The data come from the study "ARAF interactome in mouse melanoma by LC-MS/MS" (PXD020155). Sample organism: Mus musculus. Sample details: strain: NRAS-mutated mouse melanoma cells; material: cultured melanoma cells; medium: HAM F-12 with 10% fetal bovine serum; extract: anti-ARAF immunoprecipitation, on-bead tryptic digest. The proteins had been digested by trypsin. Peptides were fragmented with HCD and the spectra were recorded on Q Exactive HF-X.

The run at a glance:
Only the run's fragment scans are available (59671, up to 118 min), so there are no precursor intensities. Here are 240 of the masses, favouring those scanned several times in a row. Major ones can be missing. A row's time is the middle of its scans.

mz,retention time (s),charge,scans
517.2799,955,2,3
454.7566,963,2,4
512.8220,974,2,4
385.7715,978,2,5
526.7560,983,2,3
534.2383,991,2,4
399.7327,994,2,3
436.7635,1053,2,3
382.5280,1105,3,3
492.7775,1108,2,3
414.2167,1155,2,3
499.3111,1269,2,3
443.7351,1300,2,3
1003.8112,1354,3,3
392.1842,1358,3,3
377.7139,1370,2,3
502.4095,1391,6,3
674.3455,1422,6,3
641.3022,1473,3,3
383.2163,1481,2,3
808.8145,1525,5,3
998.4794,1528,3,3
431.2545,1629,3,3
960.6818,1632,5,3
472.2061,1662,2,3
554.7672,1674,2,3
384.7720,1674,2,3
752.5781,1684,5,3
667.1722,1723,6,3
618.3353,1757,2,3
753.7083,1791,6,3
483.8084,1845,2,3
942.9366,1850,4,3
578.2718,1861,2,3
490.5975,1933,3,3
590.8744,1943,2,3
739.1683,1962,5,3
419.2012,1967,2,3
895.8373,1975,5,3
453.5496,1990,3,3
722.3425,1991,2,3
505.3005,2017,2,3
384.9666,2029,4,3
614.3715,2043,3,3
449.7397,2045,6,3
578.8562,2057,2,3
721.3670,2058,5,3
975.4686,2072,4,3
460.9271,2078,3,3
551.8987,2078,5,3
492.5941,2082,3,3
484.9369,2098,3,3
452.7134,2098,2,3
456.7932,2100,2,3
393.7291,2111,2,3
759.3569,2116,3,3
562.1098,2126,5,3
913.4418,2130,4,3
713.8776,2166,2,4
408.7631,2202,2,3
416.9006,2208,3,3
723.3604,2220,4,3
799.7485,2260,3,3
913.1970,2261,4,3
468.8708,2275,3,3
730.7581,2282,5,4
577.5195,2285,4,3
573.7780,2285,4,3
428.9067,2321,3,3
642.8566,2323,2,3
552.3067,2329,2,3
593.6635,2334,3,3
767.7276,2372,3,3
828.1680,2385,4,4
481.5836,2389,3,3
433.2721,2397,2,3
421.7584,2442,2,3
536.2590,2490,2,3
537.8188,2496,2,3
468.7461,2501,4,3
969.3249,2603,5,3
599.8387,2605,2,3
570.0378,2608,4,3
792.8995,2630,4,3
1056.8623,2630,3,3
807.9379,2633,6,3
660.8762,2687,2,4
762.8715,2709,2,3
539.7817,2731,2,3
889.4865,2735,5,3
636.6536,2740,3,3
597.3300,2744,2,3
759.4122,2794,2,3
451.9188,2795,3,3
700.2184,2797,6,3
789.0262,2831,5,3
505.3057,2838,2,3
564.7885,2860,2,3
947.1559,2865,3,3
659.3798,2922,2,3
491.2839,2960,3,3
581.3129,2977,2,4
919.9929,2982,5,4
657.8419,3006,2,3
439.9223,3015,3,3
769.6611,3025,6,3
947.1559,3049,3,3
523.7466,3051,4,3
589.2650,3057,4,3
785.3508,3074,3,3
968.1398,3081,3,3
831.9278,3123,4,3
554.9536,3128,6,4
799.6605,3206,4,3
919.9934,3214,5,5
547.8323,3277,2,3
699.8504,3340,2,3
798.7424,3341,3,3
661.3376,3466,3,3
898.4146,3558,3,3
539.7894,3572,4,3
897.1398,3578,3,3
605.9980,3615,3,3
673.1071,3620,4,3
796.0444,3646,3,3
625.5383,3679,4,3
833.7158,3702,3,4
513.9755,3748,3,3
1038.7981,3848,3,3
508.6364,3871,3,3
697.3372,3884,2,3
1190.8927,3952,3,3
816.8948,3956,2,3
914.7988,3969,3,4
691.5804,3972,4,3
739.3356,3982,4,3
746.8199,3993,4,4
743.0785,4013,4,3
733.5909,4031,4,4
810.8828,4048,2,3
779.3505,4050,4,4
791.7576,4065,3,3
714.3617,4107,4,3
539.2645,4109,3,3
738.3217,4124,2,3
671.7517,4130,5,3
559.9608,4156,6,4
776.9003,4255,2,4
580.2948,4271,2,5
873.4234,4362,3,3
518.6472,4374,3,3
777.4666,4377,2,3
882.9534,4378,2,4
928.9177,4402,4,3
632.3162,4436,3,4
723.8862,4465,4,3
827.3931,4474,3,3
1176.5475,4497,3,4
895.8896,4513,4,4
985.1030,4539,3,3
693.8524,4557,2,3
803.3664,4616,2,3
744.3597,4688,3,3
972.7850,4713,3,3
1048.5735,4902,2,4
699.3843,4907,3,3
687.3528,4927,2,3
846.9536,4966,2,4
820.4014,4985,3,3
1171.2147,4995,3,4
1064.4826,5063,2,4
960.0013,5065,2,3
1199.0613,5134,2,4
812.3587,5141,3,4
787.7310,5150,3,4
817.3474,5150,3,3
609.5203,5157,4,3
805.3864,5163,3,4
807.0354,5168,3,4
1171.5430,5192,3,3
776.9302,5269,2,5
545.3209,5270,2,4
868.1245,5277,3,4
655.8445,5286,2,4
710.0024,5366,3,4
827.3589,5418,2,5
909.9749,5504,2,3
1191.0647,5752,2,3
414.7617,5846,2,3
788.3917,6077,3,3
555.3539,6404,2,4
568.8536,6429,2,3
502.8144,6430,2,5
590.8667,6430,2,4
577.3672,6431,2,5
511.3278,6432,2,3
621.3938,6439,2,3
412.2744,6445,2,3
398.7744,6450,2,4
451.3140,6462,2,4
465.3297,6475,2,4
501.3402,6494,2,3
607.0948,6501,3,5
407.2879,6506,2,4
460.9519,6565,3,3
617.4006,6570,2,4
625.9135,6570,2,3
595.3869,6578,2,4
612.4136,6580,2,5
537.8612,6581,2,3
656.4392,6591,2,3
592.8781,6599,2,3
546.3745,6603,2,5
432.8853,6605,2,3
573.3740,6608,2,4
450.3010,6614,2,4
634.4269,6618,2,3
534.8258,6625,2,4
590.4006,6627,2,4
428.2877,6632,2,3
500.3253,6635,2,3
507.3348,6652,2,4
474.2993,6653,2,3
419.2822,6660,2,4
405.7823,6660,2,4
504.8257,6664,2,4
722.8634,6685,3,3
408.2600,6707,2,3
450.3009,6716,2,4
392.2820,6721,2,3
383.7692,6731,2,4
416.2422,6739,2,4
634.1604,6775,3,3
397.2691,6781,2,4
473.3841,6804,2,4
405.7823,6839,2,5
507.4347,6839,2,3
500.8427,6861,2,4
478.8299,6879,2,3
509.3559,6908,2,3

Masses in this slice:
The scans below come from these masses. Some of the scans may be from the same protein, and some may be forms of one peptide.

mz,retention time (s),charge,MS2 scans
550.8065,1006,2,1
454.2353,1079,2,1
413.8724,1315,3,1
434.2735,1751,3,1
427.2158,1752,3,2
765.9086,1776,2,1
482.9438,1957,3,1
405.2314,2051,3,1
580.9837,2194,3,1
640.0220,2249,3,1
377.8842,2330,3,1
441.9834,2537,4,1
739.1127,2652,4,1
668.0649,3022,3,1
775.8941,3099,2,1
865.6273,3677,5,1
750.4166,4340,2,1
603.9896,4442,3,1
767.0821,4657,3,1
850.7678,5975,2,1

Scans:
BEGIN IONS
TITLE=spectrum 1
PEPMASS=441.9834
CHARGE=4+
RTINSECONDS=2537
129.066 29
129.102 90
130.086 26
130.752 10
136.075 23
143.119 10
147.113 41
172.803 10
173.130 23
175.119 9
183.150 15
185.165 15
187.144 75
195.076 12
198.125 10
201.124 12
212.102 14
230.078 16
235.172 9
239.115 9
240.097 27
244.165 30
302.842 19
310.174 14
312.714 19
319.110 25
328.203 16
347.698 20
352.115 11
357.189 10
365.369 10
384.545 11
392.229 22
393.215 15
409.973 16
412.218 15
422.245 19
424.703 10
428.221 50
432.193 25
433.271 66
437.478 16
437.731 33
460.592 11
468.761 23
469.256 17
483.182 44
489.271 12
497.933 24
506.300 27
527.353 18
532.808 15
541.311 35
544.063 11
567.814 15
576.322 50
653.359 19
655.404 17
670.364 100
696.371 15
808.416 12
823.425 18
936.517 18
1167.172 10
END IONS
Suggested sequence: QQEDISKLEERVYK (0.99)
Marked peaks: 147.113 -> y1, 310.174 -> y2, 347.698 -> y5(2+), 823.425 -> y6, 412.218 -> y6(2+), 936.517 -> y7, 468.761 -> y7(2+), 532.808 -> y8(2+), 576.322 -> y9(2+), 384.545 -> y9(3+), 422.245 -> y10(3+), 460.592 -> y11(3+), 129.102 -> y1-H2O, 130.086 -> y1-NH3, 567.814 -> y9-NH3(2+), 239.115 -> b2-H2O, 240.097 -> b2-NH3, 483.182 -> b4-H2O, 437.478 -> parent-H2O(4+), 437.731 -> parent-NH3(4+), 136.075 -> Y immonium

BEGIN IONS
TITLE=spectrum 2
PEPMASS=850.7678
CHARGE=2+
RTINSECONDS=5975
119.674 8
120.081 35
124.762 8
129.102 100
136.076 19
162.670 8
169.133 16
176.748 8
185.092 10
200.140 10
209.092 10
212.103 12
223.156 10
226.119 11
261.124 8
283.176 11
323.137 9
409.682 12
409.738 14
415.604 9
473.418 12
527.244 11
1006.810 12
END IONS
Suggested sequence: no peptide assigned

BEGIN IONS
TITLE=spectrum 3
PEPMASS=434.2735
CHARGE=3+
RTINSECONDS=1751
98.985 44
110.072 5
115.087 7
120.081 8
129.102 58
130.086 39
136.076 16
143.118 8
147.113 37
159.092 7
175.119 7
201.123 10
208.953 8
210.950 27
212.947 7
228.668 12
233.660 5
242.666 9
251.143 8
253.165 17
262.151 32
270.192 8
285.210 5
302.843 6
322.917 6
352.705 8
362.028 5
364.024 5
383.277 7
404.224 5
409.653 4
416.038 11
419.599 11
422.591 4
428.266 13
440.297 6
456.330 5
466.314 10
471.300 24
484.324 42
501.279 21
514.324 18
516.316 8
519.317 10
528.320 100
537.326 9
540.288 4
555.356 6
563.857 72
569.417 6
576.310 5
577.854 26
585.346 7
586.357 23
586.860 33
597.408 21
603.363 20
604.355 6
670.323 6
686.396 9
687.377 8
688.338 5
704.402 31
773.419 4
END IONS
Suggested sequence: IRITLTSRNVK (0.99)
Marked peaks: 147.113 -> y1, 603.363 -> y5, 704.402 -> y6, 352.705 -> y6(2+), 270.192 -> b2, 383.277 -> b3, 484.324 -> b4, 242.666 -> b4(2+), 597.408 -> b5, 471.300 -> b8(2+), 528.320 -> b9(2+), 577.854 -> b10(2+), 129.102 -> y1-H2O, 130.086 -> y1-NH3, 585.346 -> y5-H2O, 686.396 -> y6-H2O, 687.377 -> y6-NH3, 253.165 -> b2-NH3, 466.314 -> b4-H2O, 233.660 -> b4-H2O(2+), 519.317 -> b9-H2O(2+), 456.330 -> a4, 569.417 -> a5, 428.266 -> parent-H2O(3+)

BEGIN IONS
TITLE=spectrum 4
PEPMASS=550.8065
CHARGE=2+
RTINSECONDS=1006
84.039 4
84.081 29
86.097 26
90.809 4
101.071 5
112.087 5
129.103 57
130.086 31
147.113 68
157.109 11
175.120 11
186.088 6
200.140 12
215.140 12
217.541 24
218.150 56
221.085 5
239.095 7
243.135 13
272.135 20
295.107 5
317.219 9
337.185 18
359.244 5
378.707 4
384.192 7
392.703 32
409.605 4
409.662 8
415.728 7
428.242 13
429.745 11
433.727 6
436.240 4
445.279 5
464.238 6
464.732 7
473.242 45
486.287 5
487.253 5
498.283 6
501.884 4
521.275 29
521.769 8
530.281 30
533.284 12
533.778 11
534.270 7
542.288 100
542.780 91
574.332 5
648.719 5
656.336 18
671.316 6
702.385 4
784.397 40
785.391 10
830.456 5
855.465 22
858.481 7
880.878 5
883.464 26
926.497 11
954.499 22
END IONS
Suggested sequence: IERQEQVAK (0.99)
Marked peaks: 147.113 -> y1, 218.150 -> y2, 317.219 -> y3, 445.279 -> y4, 702.385 -> y6, 858.481 -> y7, 429.745 -> y7(2+), 243.135 -> b2, 656.336 -> b5, 784.397 -> b6, 392.703 -> b6(2+), 883.464 -> b7, 954.499 -> b8, 129.103 -> y1-H2O, 130.086 -> y1-NH3, 200.140 -> y2-H2O, 384.192 -> b6-NH3(2+), 433.727 -> b7-NH3(2+), 215.140 -> a2, 855.465 -> a7, 542.288 -> parent-NH3(2+), 84.081 -> K-NH3 immonium, 86.097 -> L/I immonium, 101.071 -> Q immonium, 112.087 -> R-NH3 immonium

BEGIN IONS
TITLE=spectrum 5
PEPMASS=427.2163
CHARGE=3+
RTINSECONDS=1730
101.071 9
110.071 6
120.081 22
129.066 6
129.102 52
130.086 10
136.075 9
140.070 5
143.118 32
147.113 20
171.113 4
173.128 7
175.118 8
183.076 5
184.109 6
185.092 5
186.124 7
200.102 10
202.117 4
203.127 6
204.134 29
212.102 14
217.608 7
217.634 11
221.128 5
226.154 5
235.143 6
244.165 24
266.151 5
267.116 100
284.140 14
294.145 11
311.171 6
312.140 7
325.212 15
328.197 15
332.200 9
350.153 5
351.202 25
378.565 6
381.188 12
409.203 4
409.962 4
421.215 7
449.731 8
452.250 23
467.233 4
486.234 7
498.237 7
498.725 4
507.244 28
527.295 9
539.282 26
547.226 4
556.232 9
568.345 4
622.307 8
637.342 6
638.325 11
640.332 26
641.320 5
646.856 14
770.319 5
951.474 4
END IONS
Suggested sequence: no reliable match

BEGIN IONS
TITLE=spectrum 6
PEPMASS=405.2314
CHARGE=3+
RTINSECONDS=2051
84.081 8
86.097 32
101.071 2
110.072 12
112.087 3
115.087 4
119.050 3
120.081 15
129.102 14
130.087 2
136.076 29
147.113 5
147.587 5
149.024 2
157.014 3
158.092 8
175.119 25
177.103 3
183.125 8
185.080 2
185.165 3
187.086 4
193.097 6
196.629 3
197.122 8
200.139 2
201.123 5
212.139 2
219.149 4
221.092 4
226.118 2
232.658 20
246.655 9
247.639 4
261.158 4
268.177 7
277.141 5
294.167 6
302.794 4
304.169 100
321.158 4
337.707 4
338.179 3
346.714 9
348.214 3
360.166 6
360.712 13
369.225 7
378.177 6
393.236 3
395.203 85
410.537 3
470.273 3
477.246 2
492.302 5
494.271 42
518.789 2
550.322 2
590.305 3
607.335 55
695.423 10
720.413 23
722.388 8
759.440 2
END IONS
Suggested sequence: HRVVDLVGYR (0.99)
Marked peaks: 175.119 -> y1, 338.179 -> y2, 395.203 -> y3, 494.271 -> y4, 247.639 -> y4(2+), 722.388 -> y6, 294.167 -> b2, 147.587 -> b2(2+), 393.236 -> b3, 197.122 -> b3(2+), 492.302 -> b4, 246.655 -> b4(2+), 607.335 -> b5, 304.169 -> b5(2+), 720.413 -> b6, 360.712 -> b6(2+), 158.092 -> y1-NH3, 321.158 -> y2-NH3, 378.177 -> y3-NH3, 477.246 -> y4-NH3, 277.141 -> b2-NH3, 590.305 -> b5-NH3, 193.097 -> int(GY-CO), 221.092 -> int(GY), 470.273 -> int(RVVD), 86.097 -> L/I immonium, 110.072 -> H immonium, 112.087 -> R-NH3 immonium, 136.076 -> Y immonium

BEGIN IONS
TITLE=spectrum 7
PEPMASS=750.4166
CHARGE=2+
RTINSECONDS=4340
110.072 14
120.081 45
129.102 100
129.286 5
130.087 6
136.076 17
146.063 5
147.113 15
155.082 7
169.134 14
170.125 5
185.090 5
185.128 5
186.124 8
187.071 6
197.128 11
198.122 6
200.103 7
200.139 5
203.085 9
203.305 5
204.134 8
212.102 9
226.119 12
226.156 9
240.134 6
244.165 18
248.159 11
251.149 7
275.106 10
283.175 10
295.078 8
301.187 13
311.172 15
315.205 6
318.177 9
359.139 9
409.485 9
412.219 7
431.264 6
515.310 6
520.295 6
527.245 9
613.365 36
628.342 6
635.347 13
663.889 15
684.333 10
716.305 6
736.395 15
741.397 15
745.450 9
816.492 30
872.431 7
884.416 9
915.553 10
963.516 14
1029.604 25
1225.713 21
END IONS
Suggested sequence: (ac)-MTPVNVALIRDTK (0.99)
Marked peaks: 147.113 -> y1, 248.159 -> y2, 745.450 -> y6, 816.492 -> y7, 915.553 -> y8, 1029.604 -> y9, 515.310 -> y9(2+), 1225.713 -> y11, 613.365 -> y11(2+), 663.889 -> y12(2+), 275.106 -> b2, 684.333 -> b6, 129.102 -> y1-H2O, 130.087 -> y1-NH3, 963.516 -> b9-H2O, 146.063 -> a1, 311.172 -> int(PVN), 412.219 -> int(TPVN)

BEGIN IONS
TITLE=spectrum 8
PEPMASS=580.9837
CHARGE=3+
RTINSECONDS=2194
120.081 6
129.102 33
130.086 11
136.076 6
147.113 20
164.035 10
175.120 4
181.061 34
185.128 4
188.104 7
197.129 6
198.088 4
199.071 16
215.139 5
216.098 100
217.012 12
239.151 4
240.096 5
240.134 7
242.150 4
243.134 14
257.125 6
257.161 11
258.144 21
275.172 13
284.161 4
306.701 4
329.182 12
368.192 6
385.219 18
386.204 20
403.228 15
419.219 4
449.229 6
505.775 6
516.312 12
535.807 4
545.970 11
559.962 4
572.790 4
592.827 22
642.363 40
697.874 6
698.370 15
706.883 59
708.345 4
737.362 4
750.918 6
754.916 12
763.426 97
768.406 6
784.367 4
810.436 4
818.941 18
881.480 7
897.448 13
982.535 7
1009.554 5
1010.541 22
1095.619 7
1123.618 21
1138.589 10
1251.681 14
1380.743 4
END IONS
Suggested sequence: SQLEVNGRNNLIQQK (0.99)
Marked peaks: 147.113 -> y1, 275.172 -> y2, 403.228 -> y3, 516.312 -> y4, 535.807 -> y9(2+), 592.827 -> y10(2+), 642.363 -> y11(2+), 706.883 -> y12(2+), 763.426 -> y13(2+), 216.098 -> b2, 329.182 -> b3, 129.102 -> y1-H2O, 130.086 -> y1-NH3, 257.161 -> y2-H2O, 258.144 -> y2-NH3, 385.219 -> y3-H2O, 386.204 -> y3-NH3, 697.874 -> y12-H2O(2+), 698.370 -> y12-NH3(2+), 754.916 -> y13-NH3(2+), 818.941 -> y14-NH3(2+), 198.088 -> b2-H2O, 199.071 -> b2-NH3, 188.104 -> a2, 215.139 -> int(LE-CO), 242.150 -> int(QL), 243.134 -> int(LE), 257.125 -> int(QQ)

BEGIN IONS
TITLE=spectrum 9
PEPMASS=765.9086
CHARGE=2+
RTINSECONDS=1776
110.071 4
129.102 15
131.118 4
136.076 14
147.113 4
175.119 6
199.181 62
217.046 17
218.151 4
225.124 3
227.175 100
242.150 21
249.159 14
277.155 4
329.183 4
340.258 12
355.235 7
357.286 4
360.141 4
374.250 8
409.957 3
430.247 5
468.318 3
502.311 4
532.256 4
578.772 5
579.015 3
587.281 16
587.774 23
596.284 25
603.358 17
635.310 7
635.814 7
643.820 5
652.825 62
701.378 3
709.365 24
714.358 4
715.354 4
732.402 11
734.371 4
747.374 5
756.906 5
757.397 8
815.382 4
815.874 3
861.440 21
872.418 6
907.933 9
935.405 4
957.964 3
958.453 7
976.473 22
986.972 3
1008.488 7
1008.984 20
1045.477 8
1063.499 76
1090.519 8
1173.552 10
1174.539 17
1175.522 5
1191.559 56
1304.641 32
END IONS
Suggested sequence: ILIQSDEETQRAK (0.99)
Marked peaks: 147.113 -> y1, 218.151 -> y2, 374.250 -> y3, 502.311 -> y4, 603.358 -> y5, 732.402 -> y6, 861.440 -> y7, 976.473 -> y8, 1063.499 -> y9, 532.256 -> y9(2+), 1191.559 -> y10, 596.284 -> y10(2+), 1304.641 -> y11, 652.825 -> y11(2+), 709.365 -> y12(2+), 227.175 -> b2, 340.258 -> b3, 468.318 -> b4, 129.102 -> y1-H2O, 958.453 -> y8-H2O, 1173.552 -> y10-H2O, 1174.539 -> y10-NH3, 587.281 -> y10-H2O(2+), 587.774 -> y10-NH3(2+), 643.820 -> y11-H2O(2+), 199.181 -> a2, 756.906 -> parent-H2O(2+), 757.397 -> parent-NH3(2+), 242.150 -> int(IQ), 329.183 -> int(IQS), 355.235 -> int(LIQ), 360.141 -> int(EET)

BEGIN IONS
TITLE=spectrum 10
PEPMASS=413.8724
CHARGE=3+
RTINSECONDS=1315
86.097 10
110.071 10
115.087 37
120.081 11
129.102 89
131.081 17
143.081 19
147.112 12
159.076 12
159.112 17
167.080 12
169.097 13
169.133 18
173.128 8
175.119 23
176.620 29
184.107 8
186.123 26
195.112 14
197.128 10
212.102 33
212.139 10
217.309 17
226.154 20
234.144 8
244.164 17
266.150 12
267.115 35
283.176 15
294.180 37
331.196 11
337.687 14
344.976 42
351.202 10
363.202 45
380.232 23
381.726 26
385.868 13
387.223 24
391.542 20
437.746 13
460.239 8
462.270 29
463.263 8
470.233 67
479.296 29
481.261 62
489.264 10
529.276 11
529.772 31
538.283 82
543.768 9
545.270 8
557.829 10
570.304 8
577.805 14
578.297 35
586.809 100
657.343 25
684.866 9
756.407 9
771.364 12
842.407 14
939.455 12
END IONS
Suggested sequence: TGAPAEWPGPEK (0.30) or something else (0.70)
Marked peaks: 147.112 -> y1, 842.407 -> y7, 159.076 -> b2, 129.102 -> y1-H2O, 212.102 -> b3-H2O, 131.081 -> a2

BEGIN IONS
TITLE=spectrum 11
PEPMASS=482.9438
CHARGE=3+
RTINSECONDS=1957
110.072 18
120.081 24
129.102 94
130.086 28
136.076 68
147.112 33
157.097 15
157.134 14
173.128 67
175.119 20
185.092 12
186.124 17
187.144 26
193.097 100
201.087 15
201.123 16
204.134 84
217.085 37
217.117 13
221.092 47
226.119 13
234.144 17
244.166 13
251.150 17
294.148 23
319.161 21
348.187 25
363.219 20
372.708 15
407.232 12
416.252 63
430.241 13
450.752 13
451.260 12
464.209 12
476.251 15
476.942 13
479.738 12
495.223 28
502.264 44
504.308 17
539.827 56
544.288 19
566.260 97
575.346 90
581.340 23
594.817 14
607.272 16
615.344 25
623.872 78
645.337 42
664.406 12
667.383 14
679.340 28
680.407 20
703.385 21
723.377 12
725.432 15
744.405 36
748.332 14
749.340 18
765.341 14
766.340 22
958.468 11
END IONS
Suggested sequence: (ac)-ASPAAASVRPPRPK (0.99)
Marked peaks: 147.112 -> y1, 244.166 -> y2, 504.308 -> y9(2+), 539.827 -> y10(2+), 575.346 -> y11(2+), 623.872 -> y12(2+), 416.252 -> y12(3+), 667.383 -> y13(2+), 201.087 -> b2, 129.102 -> y1-H2O, 130.086 -> y1-NH3, 679.340 -> b8-H2O, 476.942 -> parent-H2O(3+)
Apparently also in the isolation window: DKFTDSAIAM(ox)NSK, charge 3, m/z 481.90; its peaks: 234.144 -> y2, 348.187 -> y3, 495.223 -> y4, 566.260 -> y5, 607.272 -> b5, 765.341 -> b7

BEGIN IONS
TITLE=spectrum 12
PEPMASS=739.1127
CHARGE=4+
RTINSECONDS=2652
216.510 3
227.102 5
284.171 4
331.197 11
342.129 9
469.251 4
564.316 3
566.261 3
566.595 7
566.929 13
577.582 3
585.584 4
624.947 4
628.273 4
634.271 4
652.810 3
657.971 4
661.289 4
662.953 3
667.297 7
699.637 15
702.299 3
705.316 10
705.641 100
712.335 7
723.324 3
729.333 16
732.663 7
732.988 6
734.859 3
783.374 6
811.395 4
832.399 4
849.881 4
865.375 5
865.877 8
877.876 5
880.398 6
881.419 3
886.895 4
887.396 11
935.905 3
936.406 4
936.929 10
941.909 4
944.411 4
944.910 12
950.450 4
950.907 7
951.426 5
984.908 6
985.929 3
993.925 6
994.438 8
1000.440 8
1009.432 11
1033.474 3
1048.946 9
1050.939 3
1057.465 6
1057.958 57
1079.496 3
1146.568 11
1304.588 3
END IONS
Suggested sequence: QGGAQPLTPKEGKDQNPQEDDGVFIER (0.60) or something else (0.40)
Marked peaks: 564.316 -> y4, 950.450 -> y8, 1079.496 -> y9, 1304.588 -> y11, 652.810 -> y11(2+), 886.895 -> y15-NH3(2+), 1146.568 -> b12-H2O, 734.859 -> parent-NH3(4+)

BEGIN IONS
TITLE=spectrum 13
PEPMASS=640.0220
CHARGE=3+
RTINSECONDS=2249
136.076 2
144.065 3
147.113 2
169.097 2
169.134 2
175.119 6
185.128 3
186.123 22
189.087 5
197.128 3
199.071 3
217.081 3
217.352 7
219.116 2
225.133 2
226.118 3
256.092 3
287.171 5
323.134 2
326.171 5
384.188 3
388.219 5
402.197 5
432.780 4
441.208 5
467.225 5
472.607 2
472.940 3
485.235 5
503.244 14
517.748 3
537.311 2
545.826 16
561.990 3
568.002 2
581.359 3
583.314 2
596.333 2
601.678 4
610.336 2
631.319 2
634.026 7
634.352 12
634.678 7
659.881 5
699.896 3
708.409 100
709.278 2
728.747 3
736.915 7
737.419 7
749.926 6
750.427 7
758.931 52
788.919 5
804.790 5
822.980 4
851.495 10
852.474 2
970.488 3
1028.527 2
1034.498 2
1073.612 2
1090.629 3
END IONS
Suggested sequence: DTGKTPVEPEVAIHRIR (0.99)
Marked peaks: 175.119 -> y1, 581.359 -> y4, 432.780 -> y7(2+), 545.826 -> y9(2+), 659.881 -> y11(2+), 708.409 -> y12(2+), 758.931 -> y13(2+), 822.980 -> y14(2+), 851.495 -> y15(2+), 601.678 -> y16(3+), 217.081 -> b2, 402.197 -> b4, 503.244 -> b5, 1073.612 -> y9-NH3, 537.311 -> y9-NH3(2+), 699.896 -> y12-NH3(2+), 749.926 -> y13-H2O(2+), 199.071 -> b2-H2O, 256.092 -> b3-H2O, 384.188 -> b4-H2O, 485.235 -> b5-H2O, 189.087 -> a2, 169.134 -> int(PV-CO), 185.128 -> int(AI), 186.123 -> int(GK), 197.128 -> int(PV), 287.171 -> int(TGK), 326.171 -> int(PVE), 388.219 -> int(TGKT), 750.427 -> y13-H2O(2+) isotope

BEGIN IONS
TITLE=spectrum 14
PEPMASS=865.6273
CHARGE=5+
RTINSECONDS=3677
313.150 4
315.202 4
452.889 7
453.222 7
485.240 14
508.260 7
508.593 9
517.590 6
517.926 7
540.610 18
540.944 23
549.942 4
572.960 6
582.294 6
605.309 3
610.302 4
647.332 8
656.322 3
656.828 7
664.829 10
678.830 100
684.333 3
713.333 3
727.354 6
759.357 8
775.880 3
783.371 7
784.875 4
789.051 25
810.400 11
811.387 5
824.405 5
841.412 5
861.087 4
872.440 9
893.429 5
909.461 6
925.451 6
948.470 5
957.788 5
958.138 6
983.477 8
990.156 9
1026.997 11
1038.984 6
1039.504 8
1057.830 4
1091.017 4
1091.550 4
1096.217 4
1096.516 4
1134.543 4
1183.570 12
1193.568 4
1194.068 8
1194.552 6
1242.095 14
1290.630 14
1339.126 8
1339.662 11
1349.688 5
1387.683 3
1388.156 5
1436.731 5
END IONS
Suggested sequence: RGPSRYGPQYGHPPPPPPPPDYGPHADSPVLMVYGLDQSK (0.90)
Marked peaks: 647.332 -> y6, 810.400 -> y7, 909.461 -> y8, 1349.688 -> y12, 1436.731 -> y13, 1096.516 -> y20(2+), 1193.568 -> y22(2+), 1242.095 -> y23(2+), 1290.630 -> y24(2+), 1339.126 -> y25(2+), 1387.683 -> y26(2+), 925.451 -> y26(3+), 957.788 -> y27(3+), 990.156 -> y28(3+), 610.302 -> b11(2+), 678.830 -> b12(2+), 452.889 -> b12(3+), 727.354 -> b13(2+), 485.240 -> b13(3+), 775.880 -> b14(2+), 517.590 -> b14(3+), 824.405 -> b15(2+), 549.942 -> b15(3+), 582.294 -> b16(3+), 1057.830 -> b30(3+), 948.470 -> y18-H2O(2+), 453.222 -> b12(3+) isotope, 517.926 -> b14(3+) isotope, 1194.068 -> y22(2+) isotope

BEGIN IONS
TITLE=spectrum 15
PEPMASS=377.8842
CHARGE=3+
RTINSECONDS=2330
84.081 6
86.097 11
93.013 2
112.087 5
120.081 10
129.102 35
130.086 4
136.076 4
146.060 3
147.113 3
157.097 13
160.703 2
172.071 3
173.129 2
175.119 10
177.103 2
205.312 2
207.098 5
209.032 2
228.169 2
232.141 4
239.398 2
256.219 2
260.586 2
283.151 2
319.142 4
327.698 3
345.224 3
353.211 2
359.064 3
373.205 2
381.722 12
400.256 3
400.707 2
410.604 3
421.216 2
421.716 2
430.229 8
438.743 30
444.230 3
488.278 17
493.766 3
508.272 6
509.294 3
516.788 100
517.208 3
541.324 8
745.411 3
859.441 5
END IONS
Suggested sequence: VGVNGFGRIGR (0.99)
Marked peaks: 175.119 -> y1, 232.141 -> y2, 345.224 -> y3, 353.211 -> y6(2+), 381.722 -> y7(2+), 438.743 -> y8(2+), 488.278 -> y9(2+), 516.788 -> y10(2+), 157.097 -> b2, 541.324 -> y5-NH3, 745.411 -> y7-NH3, 373.205 -> y7-NH3(2+), 430.229 -> y8-NH3(2+), 508.272 -> y10-NH3(2+), 129.102 -> a2, 228.169 -> a3, 172.071 -> int(NG), 319.142 -> int(NGF), 86.097 -> L/I immonium, 112.087 -> R-NH3 immonium, 120.081 -> F immonium

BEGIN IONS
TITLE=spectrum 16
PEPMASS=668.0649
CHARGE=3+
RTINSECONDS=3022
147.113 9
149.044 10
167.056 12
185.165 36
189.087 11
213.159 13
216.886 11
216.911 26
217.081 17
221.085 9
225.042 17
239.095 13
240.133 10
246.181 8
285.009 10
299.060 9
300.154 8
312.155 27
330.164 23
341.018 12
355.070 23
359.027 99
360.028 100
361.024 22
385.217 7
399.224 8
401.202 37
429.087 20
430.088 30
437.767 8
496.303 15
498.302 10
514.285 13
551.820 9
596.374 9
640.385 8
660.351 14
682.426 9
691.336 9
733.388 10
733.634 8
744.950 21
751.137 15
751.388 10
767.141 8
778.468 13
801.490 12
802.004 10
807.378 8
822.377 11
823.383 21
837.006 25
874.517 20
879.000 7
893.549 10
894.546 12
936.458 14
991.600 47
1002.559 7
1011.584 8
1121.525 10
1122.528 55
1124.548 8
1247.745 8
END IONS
Suggested sequence: DTLALLQKQPPQRPVAKV (0.90)
Marked peaks: 246.181 -> y2, 894.546 -> y8, 991.600 -> y9, 496.303 -> y9(2+), 1247.745 -> y11, 744.950 -> y13(2+), 801.490 -> y14(2+), 837.006 -> y15(2+), 893.549 -> y16(2+), 217.081 -> b2, 330.164 -> b3, 401.202 -> b4, 514.285 -> b5, 1011.584 -> b9, 879.000 -> b16(2+), 551.820 -> y10-NH3(2+), 312.155 -> b3-H2O, 189.087 -> a2, 385.217 -> int(QKQ), 498.302 -> int(LQKQ)
Apparently also in the isolation window: LVGEIMQETGTR, charge 2, m/z 667.34; its peaks: 213.159 -> b2, 399.224 -> b4, 691.336 -> y6, 822.377 -> y7, 1121.525 -> y10

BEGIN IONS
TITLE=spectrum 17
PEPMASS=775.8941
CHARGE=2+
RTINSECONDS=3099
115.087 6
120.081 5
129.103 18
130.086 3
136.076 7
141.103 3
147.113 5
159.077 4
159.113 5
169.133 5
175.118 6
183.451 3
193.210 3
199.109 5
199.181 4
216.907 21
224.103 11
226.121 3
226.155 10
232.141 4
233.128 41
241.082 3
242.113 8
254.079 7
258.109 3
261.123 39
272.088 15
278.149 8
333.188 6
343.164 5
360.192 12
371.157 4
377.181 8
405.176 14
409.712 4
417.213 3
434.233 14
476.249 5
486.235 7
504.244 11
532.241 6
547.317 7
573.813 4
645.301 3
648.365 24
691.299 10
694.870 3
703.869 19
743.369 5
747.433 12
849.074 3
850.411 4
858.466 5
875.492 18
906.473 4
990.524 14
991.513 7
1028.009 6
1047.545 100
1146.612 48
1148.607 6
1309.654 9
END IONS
Suggested sequence: GSPYVGDQVTLTTGR (0.99)
Marked peaks: 175.118 -> y1, 232.141 -> y2, 333.188 -> y3, 434.233 -> y4, 547.317 -> y5, 648.365 -> y6, 747.433 -> y7, 875.492 -> y8, 990.524 -> y9, 1047.545 -> y10, 1146.612 -> y11, 573.813 -> y11(2+), 1309.654 -> y12, 703.869 -> y13(2+), 242.113 -> b3, 405.176 -> b4, 504.244 -> b5, 417.213 -> y4-NH3, 858.466 -> y8-NH3, 694.870 -> y13-H2O(2+), 224.103 -> b3-H2O, 486.235 -> b5-H2O, 377.181 -> a4, 476.249 -> a5, 159.077 -> int(TG), 233.128 -> int(PY-CO), 261.123 -> int(PY), 360.192 -> int(PYV), 532.241 -> int(PYVGD), 136.076 -> Y immonium

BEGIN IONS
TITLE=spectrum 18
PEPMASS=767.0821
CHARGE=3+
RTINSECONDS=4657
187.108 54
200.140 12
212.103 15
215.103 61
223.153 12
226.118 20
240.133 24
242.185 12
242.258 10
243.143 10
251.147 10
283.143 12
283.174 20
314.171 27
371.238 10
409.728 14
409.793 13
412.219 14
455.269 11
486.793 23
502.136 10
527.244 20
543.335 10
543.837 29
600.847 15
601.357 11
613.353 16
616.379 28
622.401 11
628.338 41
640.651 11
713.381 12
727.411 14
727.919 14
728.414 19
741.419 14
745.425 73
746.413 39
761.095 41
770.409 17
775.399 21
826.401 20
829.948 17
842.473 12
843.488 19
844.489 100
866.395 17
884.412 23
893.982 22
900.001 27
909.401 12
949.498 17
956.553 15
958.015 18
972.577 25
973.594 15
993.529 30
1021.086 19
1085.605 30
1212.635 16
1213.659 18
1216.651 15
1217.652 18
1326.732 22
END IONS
Suggested sequence: DVVAQQESILALEKFPTPASR (0.90)
Marked peaks: 628.338 -> y6, 775.399 -> y7, 1216.651 -> y11, 829.948 -> y15(2+), 893.982 -> y16(2+), 958.015 -> y17(2+), 993.529 -> y18(2+), 215.103 -> b2, 314.171 -> b3, 949.498 -> y17-NH3(2+), 187.108 -> a2, 1217.652 -> y11 isotope

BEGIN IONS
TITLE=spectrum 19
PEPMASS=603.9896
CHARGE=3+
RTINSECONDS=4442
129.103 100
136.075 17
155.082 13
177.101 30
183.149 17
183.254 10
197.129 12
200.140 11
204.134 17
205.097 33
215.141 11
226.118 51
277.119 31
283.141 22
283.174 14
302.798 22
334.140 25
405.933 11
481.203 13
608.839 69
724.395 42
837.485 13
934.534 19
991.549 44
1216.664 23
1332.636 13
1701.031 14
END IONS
Suggested sequence: FGFELPQGPLGTSFKGK (0.99)
Marked peaks: 204.134 -> y2, 724.395 -> y7, 837.485 -> y8, 934.534 -> y9, 991.549 -> y10, 1216.664 -> y12, 608.839 -> y12(2+), 205.097 -> b2, 481.203 -> b4, 129.103 -> y1-H2O, 177.101 -> a2, 155.082 -> int(GP), 226.118 -> int(PQ), 277.119 -> int(FE), 283.141 -> int(PQG), 334.140 -> int(GFE)

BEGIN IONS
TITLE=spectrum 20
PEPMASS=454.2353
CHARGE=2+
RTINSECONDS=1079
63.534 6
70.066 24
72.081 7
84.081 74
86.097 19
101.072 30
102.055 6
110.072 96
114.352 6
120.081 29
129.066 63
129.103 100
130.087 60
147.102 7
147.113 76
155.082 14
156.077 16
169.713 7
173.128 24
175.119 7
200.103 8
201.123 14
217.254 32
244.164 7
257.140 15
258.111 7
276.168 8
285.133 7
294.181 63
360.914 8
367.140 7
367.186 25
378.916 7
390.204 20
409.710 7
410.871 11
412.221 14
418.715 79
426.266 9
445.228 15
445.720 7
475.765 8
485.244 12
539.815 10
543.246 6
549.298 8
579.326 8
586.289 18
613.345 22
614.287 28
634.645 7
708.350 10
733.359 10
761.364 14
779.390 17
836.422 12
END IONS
Suggested sequence: AGAEREFK (0.99)
Marked peaks: 147.113 -> y1, 294.181 -> y2, 579.326 -> y4, 779.390 -> y6, 390.204 -> y6(2+), 836.422 -> y7, 418.715 -> y7(2+), 129.066 -> b2, 200.103 -> b3, 485.244 -> b5, 614.287 -> b6, 761.364 -> b7, 129.103 -> y1-H2O, 130.087 -> y1-NH3, 276.168 -> y2-H2O, 409.710 -> y7-H2O(2+), 101.072 -> a2, 733.359 -> a7, 445.228 -> parent-H2O(2+), 445.720 -> parent-NH3(2+), 84.081 -> K-NH3 immonium, 102.055 -> E immonium, 120.081 -> F immonium

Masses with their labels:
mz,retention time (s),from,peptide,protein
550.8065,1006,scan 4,IERQEQVAK,Trim56
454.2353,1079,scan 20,AGAEREFK,Slc25a5
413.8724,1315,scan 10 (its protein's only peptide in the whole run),TGAPAEWPGPEK (only a guess),"Ninl, if the peptide is right (rests on one peptide)"
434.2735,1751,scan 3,IRITLTSRNVK,Rps20
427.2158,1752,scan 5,unassigned,-
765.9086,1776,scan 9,ILIQSDEETQRAK,Uprt
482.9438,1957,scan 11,(ac)-ASPAAASVRPPRPK,Prkrip1
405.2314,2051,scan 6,HRVVDLVGYR,Trim56
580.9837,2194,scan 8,SQLEVNGRNNLIQQK,Mbnl3
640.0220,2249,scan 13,DTGKTPVEPEVAIHRIR,Rps20
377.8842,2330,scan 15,VGVNGFGRIGR,Gapdh
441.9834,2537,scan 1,QQEDISKLEERVYK,Msr1
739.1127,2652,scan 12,QGGAQPLTPKEGKDQNPQEDDGVFIER (uncertain),"Trim56, if the peptide is right"
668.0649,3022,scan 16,DTLALLQKQPPQRPVAKV,Ccdc86
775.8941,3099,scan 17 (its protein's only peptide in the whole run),GSPYVGDQVTLTTGR,Dlst (rests on one peptide)
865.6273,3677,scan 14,RGPSRYGPQYGHPPPPPPPPDYGPHADSPVLMVYGLDQSK,Hnrnpl
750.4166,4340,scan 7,(ac)-MTPVNVALIRDTK,Mbnl3
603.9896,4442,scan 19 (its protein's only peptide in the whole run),FGFELPQGPLGTSFKGK,Txnip (rests on one peptide)
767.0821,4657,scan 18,DVVAQQESILALEKFPTPASR,Taf2
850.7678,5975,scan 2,unassigned,-

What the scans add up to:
- Scans 3 and 13: 2 peptides of Small ribosomal subunit protein uS10 (Rps20, P60867). These scans cover residues 5-30 of its 119 residues.
- Scans 4 and 6: 2 peptides of E3 ubiquitin-protein ligase TRIM56 (Trim56, Q80VI1). These scans cover residues 144-153 and 295-303 of its 734 residues. Scan 12 may belong here too.
- Scans 7 and 8: 2 peptides of Muscleblind-like protein 3 (Mbnl3, Q8R003). These scans cover residues 1-13 and 78-92 of its 342 residues.